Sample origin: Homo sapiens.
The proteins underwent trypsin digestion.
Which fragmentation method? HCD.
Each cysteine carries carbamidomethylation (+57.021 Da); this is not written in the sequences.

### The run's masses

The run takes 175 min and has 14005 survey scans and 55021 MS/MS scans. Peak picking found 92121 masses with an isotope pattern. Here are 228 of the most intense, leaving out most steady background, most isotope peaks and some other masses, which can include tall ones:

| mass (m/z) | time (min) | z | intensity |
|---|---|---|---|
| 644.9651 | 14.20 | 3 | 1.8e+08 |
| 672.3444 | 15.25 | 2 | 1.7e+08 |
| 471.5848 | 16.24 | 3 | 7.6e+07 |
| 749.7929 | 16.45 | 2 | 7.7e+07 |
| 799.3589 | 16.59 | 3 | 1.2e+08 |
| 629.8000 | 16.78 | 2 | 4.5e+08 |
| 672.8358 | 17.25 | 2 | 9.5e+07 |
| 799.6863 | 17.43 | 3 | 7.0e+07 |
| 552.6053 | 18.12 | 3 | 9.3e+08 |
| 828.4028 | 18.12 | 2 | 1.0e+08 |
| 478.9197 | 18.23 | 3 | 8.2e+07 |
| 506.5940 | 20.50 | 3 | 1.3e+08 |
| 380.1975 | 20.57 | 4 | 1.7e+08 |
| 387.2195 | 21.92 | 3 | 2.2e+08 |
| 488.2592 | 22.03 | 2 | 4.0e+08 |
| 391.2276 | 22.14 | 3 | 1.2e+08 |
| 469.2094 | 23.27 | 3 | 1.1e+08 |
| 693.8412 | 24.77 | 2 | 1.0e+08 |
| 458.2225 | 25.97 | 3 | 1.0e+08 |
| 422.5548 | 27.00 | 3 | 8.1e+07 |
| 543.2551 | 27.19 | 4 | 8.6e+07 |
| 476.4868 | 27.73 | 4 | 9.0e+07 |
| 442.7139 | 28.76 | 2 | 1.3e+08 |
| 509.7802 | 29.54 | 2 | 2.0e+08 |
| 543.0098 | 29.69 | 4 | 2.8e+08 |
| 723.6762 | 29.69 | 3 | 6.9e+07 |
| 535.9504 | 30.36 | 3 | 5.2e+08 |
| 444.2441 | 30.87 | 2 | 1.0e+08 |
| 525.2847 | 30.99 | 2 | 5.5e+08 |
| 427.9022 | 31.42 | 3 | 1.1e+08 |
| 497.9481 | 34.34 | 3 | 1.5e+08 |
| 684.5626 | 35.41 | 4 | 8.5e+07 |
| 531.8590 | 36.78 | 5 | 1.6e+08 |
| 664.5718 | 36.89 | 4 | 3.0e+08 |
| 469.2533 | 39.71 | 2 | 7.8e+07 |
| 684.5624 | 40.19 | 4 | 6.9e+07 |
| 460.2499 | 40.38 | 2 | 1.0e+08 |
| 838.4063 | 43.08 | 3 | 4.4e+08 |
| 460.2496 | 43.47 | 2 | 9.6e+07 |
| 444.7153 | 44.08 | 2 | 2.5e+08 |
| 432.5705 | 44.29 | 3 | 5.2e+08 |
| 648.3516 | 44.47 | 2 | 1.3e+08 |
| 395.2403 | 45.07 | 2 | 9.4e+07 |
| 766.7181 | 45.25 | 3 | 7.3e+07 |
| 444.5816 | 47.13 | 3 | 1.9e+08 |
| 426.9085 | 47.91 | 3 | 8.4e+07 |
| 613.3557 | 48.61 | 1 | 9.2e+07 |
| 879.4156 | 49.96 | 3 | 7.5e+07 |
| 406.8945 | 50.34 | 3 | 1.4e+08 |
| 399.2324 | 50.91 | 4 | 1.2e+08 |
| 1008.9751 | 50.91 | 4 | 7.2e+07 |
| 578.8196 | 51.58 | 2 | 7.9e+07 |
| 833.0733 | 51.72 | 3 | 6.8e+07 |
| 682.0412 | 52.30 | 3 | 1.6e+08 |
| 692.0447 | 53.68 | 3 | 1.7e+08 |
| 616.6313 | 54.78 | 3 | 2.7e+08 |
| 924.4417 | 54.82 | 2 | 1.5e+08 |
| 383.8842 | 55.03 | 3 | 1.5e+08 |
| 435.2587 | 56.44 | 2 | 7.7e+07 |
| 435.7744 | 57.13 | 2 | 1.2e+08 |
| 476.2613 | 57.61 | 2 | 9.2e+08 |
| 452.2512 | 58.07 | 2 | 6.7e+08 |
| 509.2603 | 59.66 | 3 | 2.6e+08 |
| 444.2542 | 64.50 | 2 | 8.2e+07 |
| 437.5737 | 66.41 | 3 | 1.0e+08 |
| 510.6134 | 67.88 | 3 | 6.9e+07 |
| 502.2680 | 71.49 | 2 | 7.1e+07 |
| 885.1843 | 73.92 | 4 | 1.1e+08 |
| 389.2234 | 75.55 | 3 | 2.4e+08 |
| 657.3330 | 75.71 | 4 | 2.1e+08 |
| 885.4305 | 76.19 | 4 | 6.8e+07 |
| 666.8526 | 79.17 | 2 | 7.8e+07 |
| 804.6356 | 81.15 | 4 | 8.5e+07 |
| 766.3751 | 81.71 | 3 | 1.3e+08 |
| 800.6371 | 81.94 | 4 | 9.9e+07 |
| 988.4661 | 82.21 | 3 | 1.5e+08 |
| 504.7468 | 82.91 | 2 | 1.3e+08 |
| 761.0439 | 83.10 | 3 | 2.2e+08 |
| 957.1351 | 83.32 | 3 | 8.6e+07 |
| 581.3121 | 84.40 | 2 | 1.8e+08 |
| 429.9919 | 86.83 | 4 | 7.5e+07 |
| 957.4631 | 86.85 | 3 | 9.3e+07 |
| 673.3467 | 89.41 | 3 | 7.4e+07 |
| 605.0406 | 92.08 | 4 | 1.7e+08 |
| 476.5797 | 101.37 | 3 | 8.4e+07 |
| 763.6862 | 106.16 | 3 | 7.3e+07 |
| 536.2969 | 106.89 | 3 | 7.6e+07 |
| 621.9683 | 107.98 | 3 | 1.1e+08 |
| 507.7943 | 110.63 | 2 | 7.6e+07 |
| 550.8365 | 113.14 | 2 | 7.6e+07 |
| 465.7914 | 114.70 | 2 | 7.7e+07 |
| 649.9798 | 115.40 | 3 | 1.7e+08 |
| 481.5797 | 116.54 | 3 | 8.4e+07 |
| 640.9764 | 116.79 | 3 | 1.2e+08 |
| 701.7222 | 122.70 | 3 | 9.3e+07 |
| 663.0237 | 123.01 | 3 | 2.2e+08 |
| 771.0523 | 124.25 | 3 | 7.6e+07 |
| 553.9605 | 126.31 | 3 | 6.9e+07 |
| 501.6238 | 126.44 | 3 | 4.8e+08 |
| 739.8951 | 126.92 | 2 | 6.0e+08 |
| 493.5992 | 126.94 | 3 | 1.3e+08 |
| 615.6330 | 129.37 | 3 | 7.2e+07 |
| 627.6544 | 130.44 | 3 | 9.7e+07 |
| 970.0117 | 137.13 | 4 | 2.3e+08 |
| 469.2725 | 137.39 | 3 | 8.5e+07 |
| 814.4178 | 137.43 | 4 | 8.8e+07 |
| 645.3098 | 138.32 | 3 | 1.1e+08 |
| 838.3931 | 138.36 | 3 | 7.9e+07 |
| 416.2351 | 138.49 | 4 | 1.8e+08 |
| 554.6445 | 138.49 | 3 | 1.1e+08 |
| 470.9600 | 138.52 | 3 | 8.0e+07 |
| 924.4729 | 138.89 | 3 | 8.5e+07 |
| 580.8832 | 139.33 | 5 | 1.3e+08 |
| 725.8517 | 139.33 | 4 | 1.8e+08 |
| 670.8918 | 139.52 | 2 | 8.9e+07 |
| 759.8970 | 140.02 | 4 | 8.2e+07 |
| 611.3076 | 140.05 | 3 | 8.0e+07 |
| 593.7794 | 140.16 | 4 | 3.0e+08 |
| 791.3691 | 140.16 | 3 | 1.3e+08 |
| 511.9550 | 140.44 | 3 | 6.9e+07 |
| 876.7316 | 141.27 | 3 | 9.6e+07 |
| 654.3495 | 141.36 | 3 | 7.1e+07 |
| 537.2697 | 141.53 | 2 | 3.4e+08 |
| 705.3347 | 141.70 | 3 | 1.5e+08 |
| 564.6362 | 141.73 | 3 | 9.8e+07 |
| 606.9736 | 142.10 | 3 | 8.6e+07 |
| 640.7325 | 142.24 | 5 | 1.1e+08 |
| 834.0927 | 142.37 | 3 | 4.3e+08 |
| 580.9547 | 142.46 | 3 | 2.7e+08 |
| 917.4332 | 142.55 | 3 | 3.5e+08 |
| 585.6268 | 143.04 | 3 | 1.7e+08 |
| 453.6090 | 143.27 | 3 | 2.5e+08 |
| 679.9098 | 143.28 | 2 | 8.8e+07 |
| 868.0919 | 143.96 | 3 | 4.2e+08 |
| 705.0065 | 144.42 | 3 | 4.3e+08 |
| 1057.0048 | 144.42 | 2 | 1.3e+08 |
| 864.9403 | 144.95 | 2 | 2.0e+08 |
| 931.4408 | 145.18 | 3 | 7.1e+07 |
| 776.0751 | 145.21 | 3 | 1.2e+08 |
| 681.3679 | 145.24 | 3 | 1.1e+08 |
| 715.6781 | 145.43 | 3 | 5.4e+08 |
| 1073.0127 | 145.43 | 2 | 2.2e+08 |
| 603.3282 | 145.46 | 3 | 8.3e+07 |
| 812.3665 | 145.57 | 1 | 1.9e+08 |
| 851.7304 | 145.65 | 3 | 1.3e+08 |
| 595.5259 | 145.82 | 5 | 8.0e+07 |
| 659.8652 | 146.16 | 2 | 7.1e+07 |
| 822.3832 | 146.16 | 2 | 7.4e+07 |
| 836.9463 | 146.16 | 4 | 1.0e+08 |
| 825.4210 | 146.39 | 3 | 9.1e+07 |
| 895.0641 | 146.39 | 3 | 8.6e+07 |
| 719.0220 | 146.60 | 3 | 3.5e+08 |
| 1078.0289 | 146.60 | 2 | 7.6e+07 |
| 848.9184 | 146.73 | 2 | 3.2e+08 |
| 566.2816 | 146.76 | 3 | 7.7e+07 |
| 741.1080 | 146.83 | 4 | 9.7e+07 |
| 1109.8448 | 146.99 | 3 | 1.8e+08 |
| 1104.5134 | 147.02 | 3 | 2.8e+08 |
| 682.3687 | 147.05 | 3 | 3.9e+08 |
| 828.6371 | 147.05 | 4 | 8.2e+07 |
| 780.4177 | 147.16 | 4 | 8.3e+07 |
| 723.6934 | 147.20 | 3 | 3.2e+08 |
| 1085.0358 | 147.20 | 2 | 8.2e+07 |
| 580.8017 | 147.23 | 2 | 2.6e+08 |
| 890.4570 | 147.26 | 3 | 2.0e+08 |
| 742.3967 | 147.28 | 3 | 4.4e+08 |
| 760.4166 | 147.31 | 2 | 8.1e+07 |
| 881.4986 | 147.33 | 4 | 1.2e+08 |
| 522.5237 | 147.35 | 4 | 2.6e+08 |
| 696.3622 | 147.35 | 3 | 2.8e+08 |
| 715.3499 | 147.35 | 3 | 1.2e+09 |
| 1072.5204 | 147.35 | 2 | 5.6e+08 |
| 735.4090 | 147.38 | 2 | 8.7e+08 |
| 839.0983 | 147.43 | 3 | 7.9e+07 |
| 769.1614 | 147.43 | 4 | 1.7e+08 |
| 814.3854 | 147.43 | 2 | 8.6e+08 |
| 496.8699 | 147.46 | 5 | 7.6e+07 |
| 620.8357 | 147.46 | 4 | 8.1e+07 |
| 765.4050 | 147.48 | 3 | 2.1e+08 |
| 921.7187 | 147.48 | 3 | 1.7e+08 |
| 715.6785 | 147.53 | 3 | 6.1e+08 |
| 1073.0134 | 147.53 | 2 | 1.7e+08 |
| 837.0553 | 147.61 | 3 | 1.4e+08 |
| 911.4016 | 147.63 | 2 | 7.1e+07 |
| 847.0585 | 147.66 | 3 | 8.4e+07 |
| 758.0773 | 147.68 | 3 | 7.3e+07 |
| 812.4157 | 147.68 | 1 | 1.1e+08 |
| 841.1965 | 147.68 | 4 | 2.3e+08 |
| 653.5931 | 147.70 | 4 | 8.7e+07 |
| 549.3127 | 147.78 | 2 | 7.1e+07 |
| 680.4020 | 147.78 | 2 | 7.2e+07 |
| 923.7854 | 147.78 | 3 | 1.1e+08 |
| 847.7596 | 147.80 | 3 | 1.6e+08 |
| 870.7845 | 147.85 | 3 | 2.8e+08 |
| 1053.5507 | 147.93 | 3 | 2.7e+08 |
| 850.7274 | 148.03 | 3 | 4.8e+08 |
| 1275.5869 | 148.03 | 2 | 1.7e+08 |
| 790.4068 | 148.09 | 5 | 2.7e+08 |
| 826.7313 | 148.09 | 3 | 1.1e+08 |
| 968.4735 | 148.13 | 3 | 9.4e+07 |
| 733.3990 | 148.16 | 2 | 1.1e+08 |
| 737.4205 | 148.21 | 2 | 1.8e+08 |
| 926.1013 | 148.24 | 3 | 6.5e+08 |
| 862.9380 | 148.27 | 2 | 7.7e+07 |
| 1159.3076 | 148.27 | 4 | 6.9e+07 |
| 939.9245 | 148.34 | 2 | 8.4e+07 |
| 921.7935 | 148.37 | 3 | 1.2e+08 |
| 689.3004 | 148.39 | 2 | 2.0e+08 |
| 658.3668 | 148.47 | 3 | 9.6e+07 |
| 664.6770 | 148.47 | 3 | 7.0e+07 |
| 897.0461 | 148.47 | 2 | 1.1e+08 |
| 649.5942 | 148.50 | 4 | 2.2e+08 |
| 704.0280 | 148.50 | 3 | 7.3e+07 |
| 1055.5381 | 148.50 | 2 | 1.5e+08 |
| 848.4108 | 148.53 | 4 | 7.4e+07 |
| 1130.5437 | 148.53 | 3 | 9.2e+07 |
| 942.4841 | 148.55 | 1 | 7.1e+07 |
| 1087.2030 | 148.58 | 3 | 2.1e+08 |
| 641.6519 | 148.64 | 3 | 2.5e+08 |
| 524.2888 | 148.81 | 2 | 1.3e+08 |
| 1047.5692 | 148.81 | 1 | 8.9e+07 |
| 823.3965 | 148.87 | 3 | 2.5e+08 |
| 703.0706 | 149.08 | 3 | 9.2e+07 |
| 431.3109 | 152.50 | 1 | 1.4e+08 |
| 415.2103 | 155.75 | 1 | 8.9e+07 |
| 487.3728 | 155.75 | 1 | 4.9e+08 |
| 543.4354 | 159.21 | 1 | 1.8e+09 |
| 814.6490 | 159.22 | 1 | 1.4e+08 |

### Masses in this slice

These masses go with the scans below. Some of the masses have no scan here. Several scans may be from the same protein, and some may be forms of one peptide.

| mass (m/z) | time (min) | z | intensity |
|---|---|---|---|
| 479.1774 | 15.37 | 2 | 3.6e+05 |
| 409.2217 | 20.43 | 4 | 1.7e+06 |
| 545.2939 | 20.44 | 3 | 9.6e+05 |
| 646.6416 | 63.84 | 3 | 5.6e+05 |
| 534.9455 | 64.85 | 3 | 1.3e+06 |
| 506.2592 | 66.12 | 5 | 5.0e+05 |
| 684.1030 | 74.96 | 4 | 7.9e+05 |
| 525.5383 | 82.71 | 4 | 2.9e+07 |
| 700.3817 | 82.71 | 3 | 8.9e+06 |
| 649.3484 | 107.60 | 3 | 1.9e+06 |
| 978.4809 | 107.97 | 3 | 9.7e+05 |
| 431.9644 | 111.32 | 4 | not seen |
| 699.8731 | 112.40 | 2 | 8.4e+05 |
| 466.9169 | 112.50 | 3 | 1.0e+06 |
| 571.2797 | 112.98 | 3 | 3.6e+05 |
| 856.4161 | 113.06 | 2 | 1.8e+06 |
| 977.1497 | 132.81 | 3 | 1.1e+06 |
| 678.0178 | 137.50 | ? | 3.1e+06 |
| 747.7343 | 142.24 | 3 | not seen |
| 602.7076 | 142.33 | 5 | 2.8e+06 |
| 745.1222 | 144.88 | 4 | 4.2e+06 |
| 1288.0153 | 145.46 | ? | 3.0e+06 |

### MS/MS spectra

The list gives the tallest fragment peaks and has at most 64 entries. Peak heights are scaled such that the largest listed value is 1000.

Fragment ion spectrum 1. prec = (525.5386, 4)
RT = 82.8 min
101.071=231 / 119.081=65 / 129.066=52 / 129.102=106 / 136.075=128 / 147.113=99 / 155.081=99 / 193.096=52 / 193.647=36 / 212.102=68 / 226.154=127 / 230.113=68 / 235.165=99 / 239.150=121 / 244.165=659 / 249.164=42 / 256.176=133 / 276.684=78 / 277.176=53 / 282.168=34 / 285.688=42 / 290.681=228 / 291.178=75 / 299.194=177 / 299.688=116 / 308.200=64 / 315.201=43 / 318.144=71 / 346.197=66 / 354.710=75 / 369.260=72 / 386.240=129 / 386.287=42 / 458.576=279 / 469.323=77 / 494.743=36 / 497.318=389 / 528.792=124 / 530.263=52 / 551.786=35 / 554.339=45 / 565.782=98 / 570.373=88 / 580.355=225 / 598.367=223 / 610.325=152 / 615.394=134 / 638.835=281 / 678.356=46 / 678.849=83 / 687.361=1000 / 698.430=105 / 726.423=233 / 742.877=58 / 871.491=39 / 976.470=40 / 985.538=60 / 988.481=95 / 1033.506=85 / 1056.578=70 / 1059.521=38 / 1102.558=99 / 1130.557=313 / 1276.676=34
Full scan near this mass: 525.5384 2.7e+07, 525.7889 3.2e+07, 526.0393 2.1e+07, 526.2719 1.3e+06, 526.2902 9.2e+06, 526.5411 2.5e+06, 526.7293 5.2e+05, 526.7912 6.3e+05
Identified fragments: 147.11 y1, 244.17 y2, 315.20 y3, 386.24 y4, 871.49 y8, 985.54 y9, 1056.58 y10, 528.79 y10 2+, 610.33 y11 2+, 638.84 y12 2+, 687.36 y13 2+, 458.58 y13 3+, 256.18 b2, 369.26 b3, 497.32 b4, 249.16 b4 2+, 598.37 b5, 299.69 b5 2+, 726.42 b6, 129.10 y1-H2O, 226.15 y2-H2O, 678.36 y13-H2O 2+, 678.85 y13-NH3 2+, 742.88 y14-NH3 2+, 239.15 b2-NH3, 580.36 b5-H2O, 290.68 b5-H2O 2+, 354.71 b6-H2O 2+, 469.32 a4, 570.37 a5, 698.43 a6, 155.08 int PG, 212.10 int QT-H2O, 230.11 int QT, 318.14 int PGY, 101.07 immonium Q, 136.08 immonium Y
Match: VRIQTQPGYANTLRDAAPK (confidence 0.99)
From: Solute carrier family 25 member 3 (SLC25A3, Q00325)

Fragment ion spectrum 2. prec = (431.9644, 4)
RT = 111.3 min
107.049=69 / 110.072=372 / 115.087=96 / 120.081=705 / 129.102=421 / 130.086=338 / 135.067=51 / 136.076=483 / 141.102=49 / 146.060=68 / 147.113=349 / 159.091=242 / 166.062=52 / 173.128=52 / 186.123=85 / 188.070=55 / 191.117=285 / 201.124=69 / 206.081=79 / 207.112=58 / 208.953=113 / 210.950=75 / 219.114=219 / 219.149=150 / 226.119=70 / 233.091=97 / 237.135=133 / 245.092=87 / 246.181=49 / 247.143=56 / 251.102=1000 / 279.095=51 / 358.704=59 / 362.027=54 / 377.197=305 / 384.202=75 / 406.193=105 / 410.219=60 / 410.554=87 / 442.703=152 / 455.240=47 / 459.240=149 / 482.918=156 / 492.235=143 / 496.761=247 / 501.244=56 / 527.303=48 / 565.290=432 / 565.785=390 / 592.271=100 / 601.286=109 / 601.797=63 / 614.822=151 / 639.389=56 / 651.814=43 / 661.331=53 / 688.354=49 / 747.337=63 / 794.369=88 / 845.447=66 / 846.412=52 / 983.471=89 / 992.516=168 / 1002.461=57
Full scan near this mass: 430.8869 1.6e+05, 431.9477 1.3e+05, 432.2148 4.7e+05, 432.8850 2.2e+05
Identified fragments: 147.11 y1, 246.18 y2, 358.70 y7 2+, 845.45 y8, 992.52 y9, 496.76 y9 2+, 565.29 y10 2+, 377.20 y10 3+, 614.82 y11 2+, 410.22 y11 3+, 688.35 y12 2+, 459.24 y12 3+, 482.92 y13 3+, 279.10 b2, 129.10 y1-H2O, 130.09 y1-NH3, 251.10 a2, 191.12 int AF-CO, 219.11 int AF, 219.15 int FV-CO, 237.14 int VH, 247.14 int FV, 384.20 int FVH, 455.24 int AFVH, 110.07 immonium H, 120.08 immonium F, 136.08 immonium Y, 410.55 y11 3+ 13C
Match: DYAFVHFEDRGAAVK (confidence 0.99)
From: Heterogeneous nuclear ribonucleoprotein R (HNRNPR, O43390)

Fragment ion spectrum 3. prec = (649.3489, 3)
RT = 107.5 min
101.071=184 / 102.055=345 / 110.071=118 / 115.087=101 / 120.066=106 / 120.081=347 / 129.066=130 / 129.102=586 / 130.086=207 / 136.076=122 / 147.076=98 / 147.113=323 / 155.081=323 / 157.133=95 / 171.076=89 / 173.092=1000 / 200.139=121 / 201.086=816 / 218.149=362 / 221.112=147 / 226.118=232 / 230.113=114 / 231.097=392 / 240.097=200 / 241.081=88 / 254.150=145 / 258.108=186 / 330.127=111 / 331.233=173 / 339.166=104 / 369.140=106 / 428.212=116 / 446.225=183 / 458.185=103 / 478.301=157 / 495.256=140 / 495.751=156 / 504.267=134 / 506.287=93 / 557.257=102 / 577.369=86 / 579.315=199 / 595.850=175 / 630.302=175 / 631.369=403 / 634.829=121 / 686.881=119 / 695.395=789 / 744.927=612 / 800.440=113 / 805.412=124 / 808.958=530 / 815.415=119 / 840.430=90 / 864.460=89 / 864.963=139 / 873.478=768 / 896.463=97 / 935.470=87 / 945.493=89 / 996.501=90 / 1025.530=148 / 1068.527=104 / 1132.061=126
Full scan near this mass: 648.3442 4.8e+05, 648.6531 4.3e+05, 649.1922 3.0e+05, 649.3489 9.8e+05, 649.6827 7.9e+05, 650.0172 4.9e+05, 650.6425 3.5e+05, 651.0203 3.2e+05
Identified fragments: 147.11 y1, 218.15 y2, 331.23 y3, 478.30 y4, 577.37 y5, 595.85 y10 2+, 631.37 y11 2+, 695.40 y12 2+, 744.93 y13 2+, 808.96 y14 2+, 873.48 y15 2+, 201.09 b2, 330.13 b3, 458.19 b4, 557.26 b5, 129.10 y1-H2O, 130.09 y1-NH3, 200.14 y2-H2O, 686.88 y12-NH3 2+, 800.44 y14-NH3 2+, 173.09 a2, 230.11 int EQ-CO, 240.10 int EQ-H2O, 258.11 int EQ, 101.07 immonium Q, 102.06 immonium E, 120.08 immonium F
Match: AEEQVQATRQEVVFLAK (confidence 0.99)
From: Tax1-binding protein 1 (TAX1BP1, Q86VP1)

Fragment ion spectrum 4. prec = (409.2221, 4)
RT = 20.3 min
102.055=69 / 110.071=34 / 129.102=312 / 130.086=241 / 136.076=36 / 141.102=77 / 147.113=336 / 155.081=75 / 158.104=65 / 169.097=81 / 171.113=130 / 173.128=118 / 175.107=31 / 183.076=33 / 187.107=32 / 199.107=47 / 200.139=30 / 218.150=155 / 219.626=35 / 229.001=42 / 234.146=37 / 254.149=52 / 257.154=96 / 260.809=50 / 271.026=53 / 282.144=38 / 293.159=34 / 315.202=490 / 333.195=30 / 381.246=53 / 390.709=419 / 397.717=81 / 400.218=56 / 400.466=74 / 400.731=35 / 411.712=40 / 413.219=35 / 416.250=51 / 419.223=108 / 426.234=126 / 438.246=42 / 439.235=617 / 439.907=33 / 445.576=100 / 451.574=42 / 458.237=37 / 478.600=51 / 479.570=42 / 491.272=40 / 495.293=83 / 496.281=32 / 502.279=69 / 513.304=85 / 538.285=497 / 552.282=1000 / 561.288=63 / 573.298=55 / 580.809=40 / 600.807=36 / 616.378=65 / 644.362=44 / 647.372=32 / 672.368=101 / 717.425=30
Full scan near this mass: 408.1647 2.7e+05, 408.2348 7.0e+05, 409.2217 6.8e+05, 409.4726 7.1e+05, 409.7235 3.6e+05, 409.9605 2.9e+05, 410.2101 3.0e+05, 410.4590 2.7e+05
Identified fragments: 147.11 y1, 218.15 y2, 315.20 y3, 158.10 y3 2+, 416.25 y4, 513.30 y5, 257.15 y5 2+, 445.58 y12 3+, 478.60 y13 3+, 502.28 y14 3+, 561.29 b10 2+, 129.10 y1-H2O, 130.09 y1-NH3, 200.14 y2-H2O, 495.29 y5-H2O, 496.28 y5-NH3, 580.81 y11-H2O 2+, 183.08 b2-H2O, 282.14 b3-H2O, 438.25 b4-H2O, 219.63 b4-H2O 2+, 390.71 b7-H2O 2+, 552.28 b10-H2O 2+, 600.81 b11-H2O 2+, 102.06 a1, 141.10 int PA-CO, 169.10 int PA, 171.11 int AV, 199.11 int PT
Match: EAVREGRPPEPTPAK (confidence 0.99)
From: Serine/arginine repetitive matrix protein 2 (SRRM2, Q9UQ35)

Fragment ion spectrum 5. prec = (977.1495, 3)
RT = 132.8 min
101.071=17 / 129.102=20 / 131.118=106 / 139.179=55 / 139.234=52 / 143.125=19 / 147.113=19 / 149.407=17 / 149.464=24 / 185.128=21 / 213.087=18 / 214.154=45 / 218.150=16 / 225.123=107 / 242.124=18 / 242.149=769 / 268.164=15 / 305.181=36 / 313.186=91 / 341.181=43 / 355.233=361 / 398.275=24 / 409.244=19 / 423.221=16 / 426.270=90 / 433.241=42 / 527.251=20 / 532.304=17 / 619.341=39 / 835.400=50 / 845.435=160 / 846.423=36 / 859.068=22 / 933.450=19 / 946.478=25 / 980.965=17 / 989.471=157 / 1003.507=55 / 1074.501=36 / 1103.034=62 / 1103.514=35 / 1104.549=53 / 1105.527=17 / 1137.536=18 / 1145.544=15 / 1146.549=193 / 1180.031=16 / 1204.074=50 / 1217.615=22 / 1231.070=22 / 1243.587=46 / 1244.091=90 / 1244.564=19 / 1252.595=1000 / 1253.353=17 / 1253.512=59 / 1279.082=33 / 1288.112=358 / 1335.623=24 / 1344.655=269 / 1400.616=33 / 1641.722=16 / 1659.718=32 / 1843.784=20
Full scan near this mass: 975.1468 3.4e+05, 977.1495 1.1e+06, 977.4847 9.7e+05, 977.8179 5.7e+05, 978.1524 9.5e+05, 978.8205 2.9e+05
Identified fragments: 147.11 y1, 218.15 y2, 305.18 y3, 433.24 y4, 532.30 y5, 619.34 y6, 845.44 y8, 423.22 y8 2+, 946.48 y9, 1003.51 y10, 1104.55 y11, 989.47 y18 2+, 1103.03 y21 2+, 1146.55 y22 2+, 1204.07 y23 2+, 1252.60 y24 2+, 1288.11 y25 2+, 1344.66 y26 2+, 242.15 b2, 355.23 b3, 426.27 b4, 129.10 y1-H2O, 980.97 y18-NH3 2+, 1137.54 y22-H2O 2+, 1243.59 y24-H2O 2+, 1244.09 y24-NH3 2+, 225.12 b2-NH3, 409.24 b4-NH3, 214.15 a2, 398.28 a4, 185.13 int IA, 213.09 int PD, 268.16 int GLP, 313.19 int QIA, 101.07 immonium Q
Match: IQIAPDSGGLPERSCMLTGTPESVQSAK (confidence 0.99)
From: Far upstream element-binding protein 1 (FUBP1, Q96AE4)

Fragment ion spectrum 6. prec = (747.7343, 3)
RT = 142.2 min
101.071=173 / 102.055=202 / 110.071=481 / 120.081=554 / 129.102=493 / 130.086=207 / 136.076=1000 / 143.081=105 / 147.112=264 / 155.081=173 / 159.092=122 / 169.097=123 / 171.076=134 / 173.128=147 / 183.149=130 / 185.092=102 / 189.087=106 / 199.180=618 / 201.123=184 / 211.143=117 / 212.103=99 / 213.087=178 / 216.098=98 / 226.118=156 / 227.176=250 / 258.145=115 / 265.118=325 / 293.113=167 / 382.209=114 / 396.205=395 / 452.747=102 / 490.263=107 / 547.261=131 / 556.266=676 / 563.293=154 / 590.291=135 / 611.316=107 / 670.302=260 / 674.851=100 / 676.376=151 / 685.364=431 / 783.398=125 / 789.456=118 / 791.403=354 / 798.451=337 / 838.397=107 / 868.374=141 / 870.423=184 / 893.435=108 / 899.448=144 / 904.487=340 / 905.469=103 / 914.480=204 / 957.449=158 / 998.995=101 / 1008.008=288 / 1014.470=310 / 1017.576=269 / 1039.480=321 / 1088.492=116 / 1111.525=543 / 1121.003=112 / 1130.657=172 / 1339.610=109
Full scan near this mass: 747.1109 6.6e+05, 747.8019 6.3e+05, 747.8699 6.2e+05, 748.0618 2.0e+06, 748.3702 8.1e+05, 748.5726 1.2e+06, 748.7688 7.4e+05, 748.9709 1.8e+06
Identified fragments: 147.11 y1, 670.30 y6, 783.40 y7, 870.42 y8, 957.45 y9, 1014.47 y10, 1111.53 y11, 556.27 y11 2+, 1008.01 y19 2+, 227.18 b2, 676.38 b6, 789.46 b7, 1017.58 b9, 1130.66 b10, 129.10 y1-H2O, 130.09 y1-NH3, 258.15 y2-H2O, 547.26 y11-H2O 2+, 999.00 y19-H2O 2+, 199.18 a2, 155.08 int PG, 173.13 int SL-CO, 183.15 int LP-CO, 201.12 int SL, 211.14 int LP, 216.10 int QS, 226.12 int PQ, 563.29 int PQSHL, 101.07 immonium Q, 102.06 immonium E, 110.07 immonium H, 136.08 immonium Y
Match: ILPQSHLIDLPGSSLSSYGEK (confidence 0.85); alternatively ILPQSHLDILPGSSLSSYGEK (confidence 0.05)
These differ by one swap of neighbours.
From: Kelch repeat and BTB domain-containing protein 3 (KBTBD3, Q8NAB2)

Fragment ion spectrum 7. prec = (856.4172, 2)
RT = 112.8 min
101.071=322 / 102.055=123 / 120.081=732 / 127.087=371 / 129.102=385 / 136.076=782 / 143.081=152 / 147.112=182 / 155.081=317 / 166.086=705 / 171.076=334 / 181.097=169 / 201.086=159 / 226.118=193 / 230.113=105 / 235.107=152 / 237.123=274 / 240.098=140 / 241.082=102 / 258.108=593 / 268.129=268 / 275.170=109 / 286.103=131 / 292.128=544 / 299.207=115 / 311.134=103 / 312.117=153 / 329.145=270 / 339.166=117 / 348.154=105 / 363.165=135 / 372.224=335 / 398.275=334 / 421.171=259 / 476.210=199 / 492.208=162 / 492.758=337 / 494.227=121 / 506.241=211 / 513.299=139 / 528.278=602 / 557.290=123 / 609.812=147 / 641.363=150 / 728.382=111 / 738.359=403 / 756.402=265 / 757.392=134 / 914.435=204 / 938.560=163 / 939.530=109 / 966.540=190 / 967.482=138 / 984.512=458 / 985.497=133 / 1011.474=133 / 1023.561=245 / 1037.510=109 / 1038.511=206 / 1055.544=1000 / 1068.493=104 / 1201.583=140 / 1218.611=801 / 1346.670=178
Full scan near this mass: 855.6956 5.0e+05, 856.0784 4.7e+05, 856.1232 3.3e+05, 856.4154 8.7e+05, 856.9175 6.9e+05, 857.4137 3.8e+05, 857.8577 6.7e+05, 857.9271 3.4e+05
Identified fragments: 166.09 y1, 237.12 y2, 494.23 y4, 299.21 b3, 398.28 b4, 513.30 b5, 641.36 b6, 984.51 b9, 492.76 b9 2+, 1055.54 b10, 528.28 b10 2+, 1218.61 b11, 609.81 b11 2+, 1346.67 b12, 738.36 b13 2+, 348.15 y3-H2O, 476.21 y4-H2O, 967.48 b9-NH3, 1038.51 b10-NH3, 1201.58 b11-NH3, 201.09 int EA, 230.11 int QE-CO, 235.11 int AY, 240.10 int QE-H2O, 258.11 int QE, 292.13 int YQ, 311.13 int QEA-H2O, 329.15 int QEA, 363.17 int QAY, 421.17 int YQE, 492.21 int AYQE, 101.07 immonium Q, 102.06 immonium E, 120.08 immonium F, 136.08 immonium Y
Match: KGIVDQSQQAYQEAF (confidence 0.99)
From: 14-3-3 protein zeta/delta (YWHAZ, P63104)

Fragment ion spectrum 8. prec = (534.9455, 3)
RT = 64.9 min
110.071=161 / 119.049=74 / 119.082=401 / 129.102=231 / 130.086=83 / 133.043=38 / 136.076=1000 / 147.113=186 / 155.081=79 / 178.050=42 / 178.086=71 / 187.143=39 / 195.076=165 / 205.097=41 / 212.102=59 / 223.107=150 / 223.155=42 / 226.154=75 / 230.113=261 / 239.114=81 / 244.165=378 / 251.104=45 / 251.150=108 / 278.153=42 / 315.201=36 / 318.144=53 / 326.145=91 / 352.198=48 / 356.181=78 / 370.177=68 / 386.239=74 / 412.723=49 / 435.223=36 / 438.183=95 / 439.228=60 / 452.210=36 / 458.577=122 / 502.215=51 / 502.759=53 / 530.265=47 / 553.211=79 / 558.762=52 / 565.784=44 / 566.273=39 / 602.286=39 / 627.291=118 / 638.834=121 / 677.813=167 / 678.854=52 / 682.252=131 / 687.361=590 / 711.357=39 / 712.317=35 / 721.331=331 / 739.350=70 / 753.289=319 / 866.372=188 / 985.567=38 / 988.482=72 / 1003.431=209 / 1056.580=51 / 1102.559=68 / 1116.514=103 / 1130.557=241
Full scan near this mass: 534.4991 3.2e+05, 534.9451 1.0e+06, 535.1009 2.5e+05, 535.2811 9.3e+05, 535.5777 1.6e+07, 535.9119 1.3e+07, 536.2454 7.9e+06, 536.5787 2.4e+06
Compared with scan 1, this peptide measures about 496.31 Da lighter. Shared peaks include that scan's y1, y2, y3, y4, y10, y12 2+, y13 2+ and y13 3+. Shifted by that mass: that scan's b6 to 230.11 (b2 here).
Identified fragments: 147.11 y1, 244.17 y2, 315.20 y3, 386.24 y4, 1056.58 y10, 638.83 y12 2+, 687.36 y13 2+, 458.58 y13 3+, 230.11 b2, 1102.56 b10, 129.10 y1-H2O, 130.09 y1-NH3, 226.15 y2-H2O, 678.85 y13-NH3 2+, 212.10 b2-H2O, 318.14 int PGY, 136.08 immonium Y
Match: TQPGYANTLRDAAPK (confidence 0.99)
From: Solute carrier family 25 member 3 (SLC25A3, Q00325)

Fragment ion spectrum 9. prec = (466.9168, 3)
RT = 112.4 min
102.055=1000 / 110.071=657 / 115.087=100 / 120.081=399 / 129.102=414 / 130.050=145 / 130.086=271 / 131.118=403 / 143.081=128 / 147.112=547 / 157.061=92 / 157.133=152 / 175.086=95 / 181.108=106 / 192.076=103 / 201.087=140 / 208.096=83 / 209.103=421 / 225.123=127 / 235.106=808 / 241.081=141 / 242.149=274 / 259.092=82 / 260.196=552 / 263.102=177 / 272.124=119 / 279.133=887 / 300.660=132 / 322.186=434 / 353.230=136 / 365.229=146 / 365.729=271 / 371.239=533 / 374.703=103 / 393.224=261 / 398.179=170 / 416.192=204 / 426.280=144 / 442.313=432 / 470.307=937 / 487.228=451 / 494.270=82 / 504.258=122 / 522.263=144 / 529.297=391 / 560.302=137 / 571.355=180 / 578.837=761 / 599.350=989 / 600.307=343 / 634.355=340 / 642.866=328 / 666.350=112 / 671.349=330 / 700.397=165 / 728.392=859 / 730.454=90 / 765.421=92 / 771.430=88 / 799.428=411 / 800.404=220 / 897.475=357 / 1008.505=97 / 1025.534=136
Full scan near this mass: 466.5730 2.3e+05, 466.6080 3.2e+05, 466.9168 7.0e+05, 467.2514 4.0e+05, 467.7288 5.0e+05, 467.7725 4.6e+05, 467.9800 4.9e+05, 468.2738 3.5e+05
Identified fragments: 279.13 y2, 416.19 y3, 487.23 y4, 600.31 y5, 300.66 y5 2+, 671.35 y6, 371.24 b3, 470.31 b4, 599.35 b5, 728.39 b6, 799.43 b7, 398.18 y3-H2O, 353.23 b3-H2O, 442.31 a4, 571.36 a5, 700.40 a6, 771.43 a7, 322.19 int LAH, 393.22 int ALAH, 102.06 immonium E, 110.07 immonium H
Match: RITVEEALAHPY (confidence 0.99)
From: Mitogen-activated protein kinase 3 (MAPK3, P27361)

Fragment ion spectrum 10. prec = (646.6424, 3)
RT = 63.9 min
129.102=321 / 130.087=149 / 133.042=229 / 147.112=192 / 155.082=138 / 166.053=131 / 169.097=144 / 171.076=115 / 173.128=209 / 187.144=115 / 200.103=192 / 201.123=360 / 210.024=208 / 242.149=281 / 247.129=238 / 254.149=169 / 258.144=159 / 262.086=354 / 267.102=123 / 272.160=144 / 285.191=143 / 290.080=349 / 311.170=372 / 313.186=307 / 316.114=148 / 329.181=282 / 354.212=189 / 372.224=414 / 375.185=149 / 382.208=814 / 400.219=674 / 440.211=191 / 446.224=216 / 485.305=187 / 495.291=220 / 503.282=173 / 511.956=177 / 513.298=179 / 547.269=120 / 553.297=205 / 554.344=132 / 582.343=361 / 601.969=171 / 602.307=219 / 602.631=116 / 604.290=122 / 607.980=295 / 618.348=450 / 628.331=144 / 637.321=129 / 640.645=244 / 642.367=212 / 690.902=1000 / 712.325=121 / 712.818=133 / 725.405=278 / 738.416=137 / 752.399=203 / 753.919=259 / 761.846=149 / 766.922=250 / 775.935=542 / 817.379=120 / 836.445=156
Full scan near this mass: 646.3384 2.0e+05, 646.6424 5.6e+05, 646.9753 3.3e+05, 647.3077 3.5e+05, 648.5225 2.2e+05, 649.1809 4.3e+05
Identified fragments: none made
Match: not identified

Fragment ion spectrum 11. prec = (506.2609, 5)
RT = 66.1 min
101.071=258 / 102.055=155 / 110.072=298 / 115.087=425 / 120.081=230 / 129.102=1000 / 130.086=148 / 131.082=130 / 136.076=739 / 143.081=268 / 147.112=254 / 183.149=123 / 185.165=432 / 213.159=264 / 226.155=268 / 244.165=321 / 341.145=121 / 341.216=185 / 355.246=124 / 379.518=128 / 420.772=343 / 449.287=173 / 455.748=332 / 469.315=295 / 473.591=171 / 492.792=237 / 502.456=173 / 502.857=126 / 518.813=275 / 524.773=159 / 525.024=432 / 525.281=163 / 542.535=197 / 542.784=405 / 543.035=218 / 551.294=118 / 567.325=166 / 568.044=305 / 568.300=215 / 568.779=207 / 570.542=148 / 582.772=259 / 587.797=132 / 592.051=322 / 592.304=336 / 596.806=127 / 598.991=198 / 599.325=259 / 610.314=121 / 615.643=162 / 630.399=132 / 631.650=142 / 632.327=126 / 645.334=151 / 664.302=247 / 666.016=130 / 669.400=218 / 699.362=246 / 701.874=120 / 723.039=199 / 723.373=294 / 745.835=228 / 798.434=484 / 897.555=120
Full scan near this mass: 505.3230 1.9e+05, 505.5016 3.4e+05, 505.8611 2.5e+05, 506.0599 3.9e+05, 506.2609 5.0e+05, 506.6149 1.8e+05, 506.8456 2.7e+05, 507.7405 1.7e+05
Identified fragments: 147.11 y1, 244.17 y2, 469.32 y4, 518.81 y9 2+, 355.25 b3, 567.33 b5, 582.77 b9 2+, 664.30 b10 2+, 745.84 b11 2+, 129.10 y1-H2O, 130.09 y1-NH3, 226.16 y2-H2O, 120.08 b2-NH3 2+, 502.46 p-H2O 5+, 632.33 p 4+, 341.15 int PEN, 102.06 immonium E, 110.07 immonium H, 136.08 immonium Y
Match: RVVPDHYCHYYPENVKPKPK with an M+1 precursor (confidence 0.90)
From: ADAMTS-like protein 3 (ADAMTSL3, P82987)

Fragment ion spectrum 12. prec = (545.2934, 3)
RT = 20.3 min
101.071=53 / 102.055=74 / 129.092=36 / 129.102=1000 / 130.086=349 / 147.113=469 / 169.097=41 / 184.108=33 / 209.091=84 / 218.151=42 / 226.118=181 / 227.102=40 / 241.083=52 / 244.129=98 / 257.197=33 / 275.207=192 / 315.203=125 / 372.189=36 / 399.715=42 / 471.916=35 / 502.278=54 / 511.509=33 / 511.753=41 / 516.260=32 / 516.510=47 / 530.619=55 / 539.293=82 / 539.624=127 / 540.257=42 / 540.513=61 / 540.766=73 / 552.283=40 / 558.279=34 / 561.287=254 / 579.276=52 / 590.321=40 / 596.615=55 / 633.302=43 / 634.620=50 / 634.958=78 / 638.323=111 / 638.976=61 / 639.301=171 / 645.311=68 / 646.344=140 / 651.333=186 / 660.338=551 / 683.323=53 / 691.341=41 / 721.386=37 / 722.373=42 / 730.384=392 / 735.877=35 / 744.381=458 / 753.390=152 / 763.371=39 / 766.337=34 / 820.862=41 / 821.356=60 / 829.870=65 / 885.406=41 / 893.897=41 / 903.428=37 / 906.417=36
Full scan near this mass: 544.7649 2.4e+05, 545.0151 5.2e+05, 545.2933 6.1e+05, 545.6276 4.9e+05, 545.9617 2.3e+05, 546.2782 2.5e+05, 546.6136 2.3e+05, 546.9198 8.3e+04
The same neutral mass as scan 4, in a different charge state and at about the same time. Recurring here: that scan's b10 2+, y1, y2, y3 and y14 3+.
Identified fragments: 147.11 y1, 218.15 y2, 315.20 y3, 502.28 y14 3+, 399.72 b7 2+, 561.29 b10 2+, 660.34 b12 2+, 744.38 b14 2+, 129.10 y1-H2O, 130.09 y1-NH3, 721.39 y7-H2O, 722.37 y7-NH3, 552.28 b10-H2O 2+, 651.33 b12-H2O 2+, 735.88 b14-NH3 2+, 102.06 a1, 539.29 p-H2O 3+, 539.62 p-NH3 3+, 169.10 int PA, 209.09 int PE-H2O, 227.10 int PE
Match: EAVREGRPPEPTPAK (confidence 0.90)
From: Serine/arginine repetitive matrix protein 2 (SRRM2, Q9UQ35)

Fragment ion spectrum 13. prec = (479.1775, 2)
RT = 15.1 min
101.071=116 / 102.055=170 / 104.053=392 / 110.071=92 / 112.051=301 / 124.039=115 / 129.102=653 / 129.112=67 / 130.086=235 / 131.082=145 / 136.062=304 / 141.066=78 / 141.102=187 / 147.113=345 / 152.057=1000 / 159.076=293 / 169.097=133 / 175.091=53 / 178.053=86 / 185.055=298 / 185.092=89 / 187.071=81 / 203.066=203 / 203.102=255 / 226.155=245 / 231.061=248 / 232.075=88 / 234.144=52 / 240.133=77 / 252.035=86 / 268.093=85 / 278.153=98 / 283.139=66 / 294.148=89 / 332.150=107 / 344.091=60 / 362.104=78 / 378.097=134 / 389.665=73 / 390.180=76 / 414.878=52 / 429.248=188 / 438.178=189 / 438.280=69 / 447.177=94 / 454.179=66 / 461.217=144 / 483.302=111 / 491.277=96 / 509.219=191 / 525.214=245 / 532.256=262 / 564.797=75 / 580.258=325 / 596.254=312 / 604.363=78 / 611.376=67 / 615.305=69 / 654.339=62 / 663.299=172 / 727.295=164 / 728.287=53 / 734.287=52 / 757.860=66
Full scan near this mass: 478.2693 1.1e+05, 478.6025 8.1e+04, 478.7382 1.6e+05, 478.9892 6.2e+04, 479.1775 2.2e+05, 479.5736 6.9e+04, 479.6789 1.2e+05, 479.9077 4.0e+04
Identified fragments: 147.11 y1, 294.15 y2, 454.18 y3, 525.21 y4, 596.25 y5, 727.30 y6, 231.06 b2, 362.10 b3, 129.10 y1-H2O, 130.09 y1-NH3, 390.18 y3-CH4SO, 461.22 y4-CH4SO, 532.26 y5-CH4SO, 663.30 y6-CH4SO, 344.09 b3-H2O, 203.07 a2, 447.18 p-CH4SO 2+, 104.05 immonium M
Match: DDMAACM[+15.9949]K (confidence 0.85); alternatively DDM[+15.9949]AACMK (confidence 0.15)
Positional isomers that this scan does not fully resolve.
From: 14-3-3 protein zeta/delta (YWHAZ, P63104)

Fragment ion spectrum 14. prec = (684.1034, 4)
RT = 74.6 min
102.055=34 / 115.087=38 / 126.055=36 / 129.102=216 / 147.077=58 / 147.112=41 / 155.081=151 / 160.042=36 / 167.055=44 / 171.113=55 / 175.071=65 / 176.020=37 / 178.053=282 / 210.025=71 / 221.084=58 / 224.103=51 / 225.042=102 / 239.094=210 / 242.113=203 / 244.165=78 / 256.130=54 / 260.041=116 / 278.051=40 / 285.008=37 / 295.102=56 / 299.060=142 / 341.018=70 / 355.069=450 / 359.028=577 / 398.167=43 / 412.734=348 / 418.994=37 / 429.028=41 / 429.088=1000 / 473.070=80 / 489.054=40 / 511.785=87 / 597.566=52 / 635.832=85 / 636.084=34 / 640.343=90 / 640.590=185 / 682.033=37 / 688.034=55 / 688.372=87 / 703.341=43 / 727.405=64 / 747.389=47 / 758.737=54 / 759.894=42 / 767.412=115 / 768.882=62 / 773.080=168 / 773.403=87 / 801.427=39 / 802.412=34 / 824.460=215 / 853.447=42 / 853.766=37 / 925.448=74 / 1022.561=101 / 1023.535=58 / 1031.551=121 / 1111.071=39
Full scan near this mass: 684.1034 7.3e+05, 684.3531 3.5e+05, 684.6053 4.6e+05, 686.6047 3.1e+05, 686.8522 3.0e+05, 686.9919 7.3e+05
Identified fragments: none made
Match: no confident match

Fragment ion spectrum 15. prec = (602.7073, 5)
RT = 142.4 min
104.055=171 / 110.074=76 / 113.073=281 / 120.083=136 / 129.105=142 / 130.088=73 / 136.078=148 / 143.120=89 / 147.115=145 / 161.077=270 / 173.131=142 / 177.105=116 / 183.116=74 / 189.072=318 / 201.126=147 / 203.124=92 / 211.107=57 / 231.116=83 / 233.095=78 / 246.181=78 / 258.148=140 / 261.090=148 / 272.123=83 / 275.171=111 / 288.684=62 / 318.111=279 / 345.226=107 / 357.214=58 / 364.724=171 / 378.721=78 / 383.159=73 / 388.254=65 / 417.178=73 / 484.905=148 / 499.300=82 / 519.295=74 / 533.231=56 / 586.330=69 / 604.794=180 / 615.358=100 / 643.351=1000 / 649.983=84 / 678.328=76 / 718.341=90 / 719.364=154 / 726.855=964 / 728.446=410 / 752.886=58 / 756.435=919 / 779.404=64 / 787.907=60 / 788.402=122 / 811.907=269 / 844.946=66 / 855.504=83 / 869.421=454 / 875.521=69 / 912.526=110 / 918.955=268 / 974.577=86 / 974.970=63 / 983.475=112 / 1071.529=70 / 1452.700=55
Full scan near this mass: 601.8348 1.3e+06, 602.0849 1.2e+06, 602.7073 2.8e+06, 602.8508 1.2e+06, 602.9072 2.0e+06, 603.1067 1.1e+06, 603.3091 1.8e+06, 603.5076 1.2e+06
Identified fragments: 275.17 y2, 388.25 y3, 519.30 y4, 1071.53 y9, 604.79 y10 2+, 678.33 y11 2+, 1452.70 y12, 726.86 y12 2+, 484.91 y12 3+, 811.91 y14 2+, 869.42 y15 2+, 918.96 y16 2+, 983.48 y17 2+, 499.30 b5, 586.33 b6, 643.35 b7, 756.44 b8, 378.72 b8 2+, 855.50 b9, 912.53 b10, 130.09 y1-NH3, 718.34 y12-NH3 2+, 974.97 y17-NH3 2+, 615.36 a7, 752.89 p 4+, 233.10 int ME-CO, 261.09 int ME, 272.12 int VDG, 318.11 int GME, 357.21 int VSGI, 417.18 int VGME
Match: VRSGVSGIVGMEVDGLPFHNTHAEMIQK with an M+1 precursor (confidence 0.99)
From: D-glutamate cyclase, mitochondrial (DGLUCY, Q7Z3D6)

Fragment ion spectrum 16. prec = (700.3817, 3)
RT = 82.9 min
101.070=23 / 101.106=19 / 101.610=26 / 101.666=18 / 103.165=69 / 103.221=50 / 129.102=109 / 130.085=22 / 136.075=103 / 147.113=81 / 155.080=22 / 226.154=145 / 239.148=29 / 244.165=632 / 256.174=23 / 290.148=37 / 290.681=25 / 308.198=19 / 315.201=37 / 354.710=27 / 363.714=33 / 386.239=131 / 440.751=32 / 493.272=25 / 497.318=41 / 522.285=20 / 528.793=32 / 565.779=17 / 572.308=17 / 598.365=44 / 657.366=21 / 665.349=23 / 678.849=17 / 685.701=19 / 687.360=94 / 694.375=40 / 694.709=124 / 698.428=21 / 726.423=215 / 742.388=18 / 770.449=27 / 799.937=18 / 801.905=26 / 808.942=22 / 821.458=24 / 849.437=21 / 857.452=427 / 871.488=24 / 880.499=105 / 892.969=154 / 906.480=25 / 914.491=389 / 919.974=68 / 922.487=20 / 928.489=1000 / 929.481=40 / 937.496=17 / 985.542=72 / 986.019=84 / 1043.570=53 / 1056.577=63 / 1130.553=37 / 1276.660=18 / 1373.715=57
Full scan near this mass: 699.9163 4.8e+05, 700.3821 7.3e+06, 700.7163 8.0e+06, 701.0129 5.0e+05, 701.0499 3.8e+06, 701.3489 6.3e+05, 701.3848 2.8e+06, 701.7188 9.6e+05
The same neutral mass as scan 1, in a different charge state and at about the same time. The peaks in common include scan 1's y2, y3, y4, y8, y9, y10, y10 2+ and y13 2+.
Identified fragments: 147.11 y1, 244.17 y2, 315.20 y3, 386.24 y4, 657.37 y6, 770.45 y7, 871.49 y8, 985.54 y9, 493.27 y9 2+, 1056.58 y10, 528.79 y10 2+, 1276.66 y12, 1373.72 y13, 687.36 y13 2+, 801.91 y15 2+, 922.49 y17 2+, 256.17 b2, 497.32 b4, 598.37 b5, 726.42 b6, 363.71 b6 2+, 880.50 b8, 440.75 b8 2+, 1043.57 b9, 522.29 b9 2+, 665.35 b12 2+, 799.94 b14 2+, 857.45 b15 2+, 892.97 b16 2+, 928.49 b17 2+, 129.10 y1-H2O, 130.09 y1-NH3, 226.15 y2-H2O, 678.85 y13-NH3 2+, 742.39 y14-H2O 2+, 239.15 b2-NH3, 290.68 b5-H2O 2+, 354.71 b6-H2O 2+, 919.97 b17-NH3 2+, 698.43 a6, 694.38 p-H2O 3+, 694.71 p-NH3 3+, 155.08 int PG, 101.07 immonium Q, 101.11 immonium K, 136.08 immonium Y
Match: VRIQTQPGYANTLRDAAPK (confidence 0.99)
From: Solute carrier family 25 member 3 (SLC25A3, Q00325)

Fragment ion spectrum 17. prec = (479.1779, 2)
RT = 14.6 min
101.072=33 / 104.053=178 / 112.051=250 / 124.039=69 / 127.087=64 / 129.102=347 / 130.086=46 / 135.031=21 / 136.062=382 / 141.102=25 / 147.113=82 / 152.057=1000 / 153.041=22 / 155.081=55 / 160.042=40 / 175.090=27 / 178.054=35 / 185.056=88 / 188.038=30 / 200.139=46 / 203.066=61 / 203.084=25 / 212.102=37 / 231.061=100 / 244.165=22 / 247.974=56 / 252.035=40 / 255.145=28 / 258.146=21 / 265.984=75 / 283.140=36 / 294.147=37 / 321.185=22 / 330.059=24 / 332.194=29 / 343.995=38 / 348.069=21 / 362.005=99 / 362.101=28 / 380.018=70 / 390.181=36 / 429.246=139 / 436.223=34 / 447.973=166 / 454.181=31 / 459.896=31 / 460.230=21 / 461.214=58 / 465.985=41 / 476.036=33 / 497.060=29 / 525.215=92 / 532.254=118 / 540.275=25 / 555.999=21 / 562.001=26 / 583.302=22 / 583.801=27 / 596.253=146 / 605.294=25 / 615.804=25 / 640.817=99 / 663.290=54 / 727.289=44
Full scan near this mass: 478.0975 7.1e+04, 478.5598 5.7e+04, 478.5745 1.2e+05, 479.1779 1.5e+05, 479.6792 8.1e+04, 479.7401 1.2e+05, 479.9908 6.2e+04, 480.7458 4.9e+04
Same precursor as scan 13. Shared peaks include that scan's b2, b3, y1, y2, y3, y4, y5 and y6.
Identified fragments: 147.11 y1, 294.15 y2, 454.18 y3, 525.22 y4, 596.25 y5, 727.29 y6, 231.06 b2, 362.10 b3, 129.10 y1-H2O, 130.09 y1-NH3, 390.18 y3-CH4SO, 461.21 y4-CH4SO, 532.25 y5-CH4SO, 663.29 y6-CH4SO, 203.07 a2, 104.05 immonium M
Match: DDMAACM[+15.9949]K (confidence 0.99)
From: 14-3-3 protein zeta/delta (YWHAZ, P63104)

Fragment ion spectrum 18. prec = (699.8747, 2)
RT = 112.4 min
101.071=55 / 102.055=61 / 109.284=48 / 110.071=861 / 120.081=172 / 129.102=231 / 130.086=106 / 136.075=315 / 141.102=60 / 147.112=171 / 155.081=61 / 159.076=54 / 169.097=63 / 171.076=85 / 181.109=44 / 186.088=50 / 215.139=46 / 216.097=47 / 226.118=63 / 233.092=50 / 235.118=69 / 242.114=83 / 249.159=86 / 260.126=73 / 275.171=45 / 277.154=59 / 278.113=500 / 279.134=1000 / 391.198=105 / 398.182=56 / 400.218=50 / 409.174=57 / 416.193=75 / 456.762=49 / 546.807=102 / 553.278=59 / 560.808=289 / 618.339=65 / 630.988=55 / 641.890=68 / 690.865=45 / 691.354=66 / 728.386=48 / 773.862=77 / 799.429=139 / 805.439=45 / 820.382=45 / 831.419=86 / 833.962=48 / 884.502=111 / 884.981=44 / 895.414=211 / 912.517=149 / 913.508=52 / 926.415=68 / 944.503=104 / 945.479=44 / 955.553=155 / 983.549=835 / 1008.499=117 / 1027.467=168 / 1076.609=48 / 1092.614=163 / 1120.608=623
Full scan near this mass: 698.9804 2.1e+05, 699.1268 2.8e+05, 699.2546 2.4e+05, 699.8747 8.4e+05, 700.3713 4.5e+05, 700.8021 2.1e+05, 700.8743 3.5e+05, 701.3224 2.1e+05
Same neutral mass as scan 9, at another charge and at about the same time. The peaks in common include scan 9's b6, b7, y2 and y3.
Identified fragments: 279.13 y2, 416.19 y3, 728.39 b6, 799.43 b7, 400.22 b7 2+, 912.52 b8, 456.76 b8 2+, 983.55 b9, 1120.61 b10, 560.81 b10 2+, 398.18 y3-H2O, 955.55 a9, 1092.61 a10, 690.87 p-H2O 2+, 691.35 p-NH3 2+, 215.14 int IT, 235.12 int HP, 102.06 immonium E, 110.07 immonium H, 136.08 immonium Y
Match: RITVEEALAHPY (confidence 0.50); alternatively other (confidence 0.50)
From: Mitogen-activated protein kinase 3 (MAPK3, P27361), if the peptide is right

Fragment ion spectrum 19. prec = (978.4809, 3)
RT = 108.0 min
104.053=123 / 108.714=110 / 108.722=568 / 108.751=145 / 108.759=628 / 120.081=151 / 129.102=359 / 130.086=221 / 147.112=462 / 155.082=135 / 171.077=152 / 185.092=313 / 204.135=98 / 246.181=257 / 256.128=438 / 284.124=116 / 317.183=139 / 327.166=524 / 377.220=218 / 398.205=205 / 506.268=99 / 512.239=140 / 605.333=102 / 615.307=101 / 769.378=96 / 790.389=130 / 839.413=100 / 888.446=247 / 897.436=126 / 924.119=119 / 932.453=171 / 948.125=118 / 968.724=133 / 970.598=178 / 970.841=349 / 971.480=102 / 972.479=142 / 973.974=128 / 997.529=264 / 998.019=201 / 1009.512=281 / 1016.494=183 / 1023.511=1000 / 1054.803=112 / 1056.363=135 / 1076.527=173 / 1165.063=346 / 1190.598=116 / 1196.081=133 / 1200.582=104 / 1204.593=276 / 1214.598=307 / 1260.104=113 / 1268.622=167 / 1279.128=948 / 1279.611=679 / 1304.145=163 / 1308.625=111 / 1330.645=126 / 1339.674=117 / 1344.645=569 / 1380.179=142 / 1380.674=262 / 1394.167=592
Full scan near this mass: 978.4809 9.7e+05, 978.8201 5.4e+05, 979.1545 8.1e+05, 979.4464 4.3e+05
Identified fragments: 147.11 y1, 246.18 y2, 377.22 y3, 506.27 y4, 605.33 y5, 888.45 y8, 997.53 y19 2+, 1204.59 y25 2+, 1268.62 y26 2+, 1304.15 y27 2+, 1339.67 y28 2+, 185.09 b2, 256.13 b3, 327.17 b4, 398.21 b5, 790.39 b17 2+, 973.97 b22 2+, 1023.51 b23 2+, 1165.06 b26 2+, 1214.60 b27 2+, 1279.13 b28 2+, 1344.65 b29 2+, 1394.17 b30 2+, 129.10 y1-H2O, 130.09 y1-NH3, 1196.08 y25-NH3 2+, 1260.10 y26-NH3 2+, 1330.65 y28-H2O 2+, 972.48 p-H2O 3+, 155.08 int GP, 284.12 int GEP, 104.05 immonium M
Match: [+42.0106]-AAAAAQGGGGGEPRRTEGVGPGVPGEVEMVK (confidence 0.90)
From: Mitogen-activated protein kinase 3 (MAPK3, P27361)

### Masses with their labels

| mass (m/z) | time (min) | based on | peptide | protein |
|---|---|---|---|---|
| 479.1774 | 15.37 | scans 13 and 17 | DDMAACM[+15.9949]K | YWHAZ |
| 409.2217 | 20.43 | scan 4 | EAVREGRPPEPTPAK | SRRM2 |
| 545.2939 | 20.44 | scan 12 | EAVREGRPPEPTPAK | SRRM2 |
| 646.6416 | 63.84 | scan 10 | not assigned | - |
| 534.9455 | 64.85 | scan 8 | TQPGYANTLRDAAPK | SLC25A3 |
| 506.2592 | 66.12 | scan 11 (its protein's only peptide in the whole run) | RVVPDHYCHYYPENVKPKPK with an M+1 precursor | ADAMTSL3 (rests on one peptide) |
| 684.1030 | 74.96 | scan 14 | not assigned | - |
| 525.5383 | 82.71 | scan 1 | VRIQTQPGYANTLRDAAPK | SLC25A3 |
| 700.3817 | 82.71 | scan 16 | VRIQTQPGYANTLRDAAPK | SLC25A3 |
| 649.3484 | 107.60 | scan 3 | AEEQVQATRQEVVFLAK | TAX1BP1 |
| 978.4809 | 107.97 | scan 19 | [+42.0106]-AAAAAQGGGGGEPRRTEGVGPGVPGEVEMVK | MAPK3 |
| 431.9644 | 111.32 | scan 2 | DYAFVHFEDRGAAVK | HNRNPR |
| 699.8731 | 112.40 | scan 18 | RITVEEALAHPY (uncertain) | MAPK3, if the peptide is right |
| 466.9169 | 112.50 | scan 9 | RITVEEALAHPY | MAPK3 |
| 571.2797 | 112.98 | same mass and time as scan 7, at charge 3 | KGIVDQSQQAYQEAF | YWHAZ |
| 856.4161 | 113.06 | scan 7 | KGIVDQSQQAYQEAF | YWHAZ |
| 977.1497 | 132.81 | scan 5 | IQIAPDSGGLPERSCMLTGTPESVQSAK | FUBP1 |
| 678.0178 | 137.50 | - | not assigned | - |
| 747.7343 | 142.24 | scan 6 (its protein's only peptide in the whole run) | ILPQSHLIDLPGSSLSSYGEK | KBTBD3 (rests on one peptide) |
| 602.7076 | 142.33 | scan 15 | VRSGVSGIVGMEVDGLPFHNTHAEMIQK with an M+1 precursor | DGLUCY |
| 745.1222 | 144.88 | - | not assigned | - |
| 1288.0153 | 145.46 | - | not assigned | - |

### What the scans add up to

- Scans 1, 8 and 16: 2 peptides of Solute carrier family 25 member 3 (SLC25A3, Q00325). These scans cover residues 188-206 of its 362 residues.
- Scans 7, 13 and 17: 2 peptides of 14-3-3 protein zeta/delta (YWHAZ, P63104). These scans cover residues 20-27 and 139-153 of its 245 residues.
- Scans 9 and 19: 2 peptides of Mitogen-activated protein kinase 3 (MAPK3, P27361). These scans cover residues 2-32 and 318-329 of its 379 residues. Scan 18 may belong here too.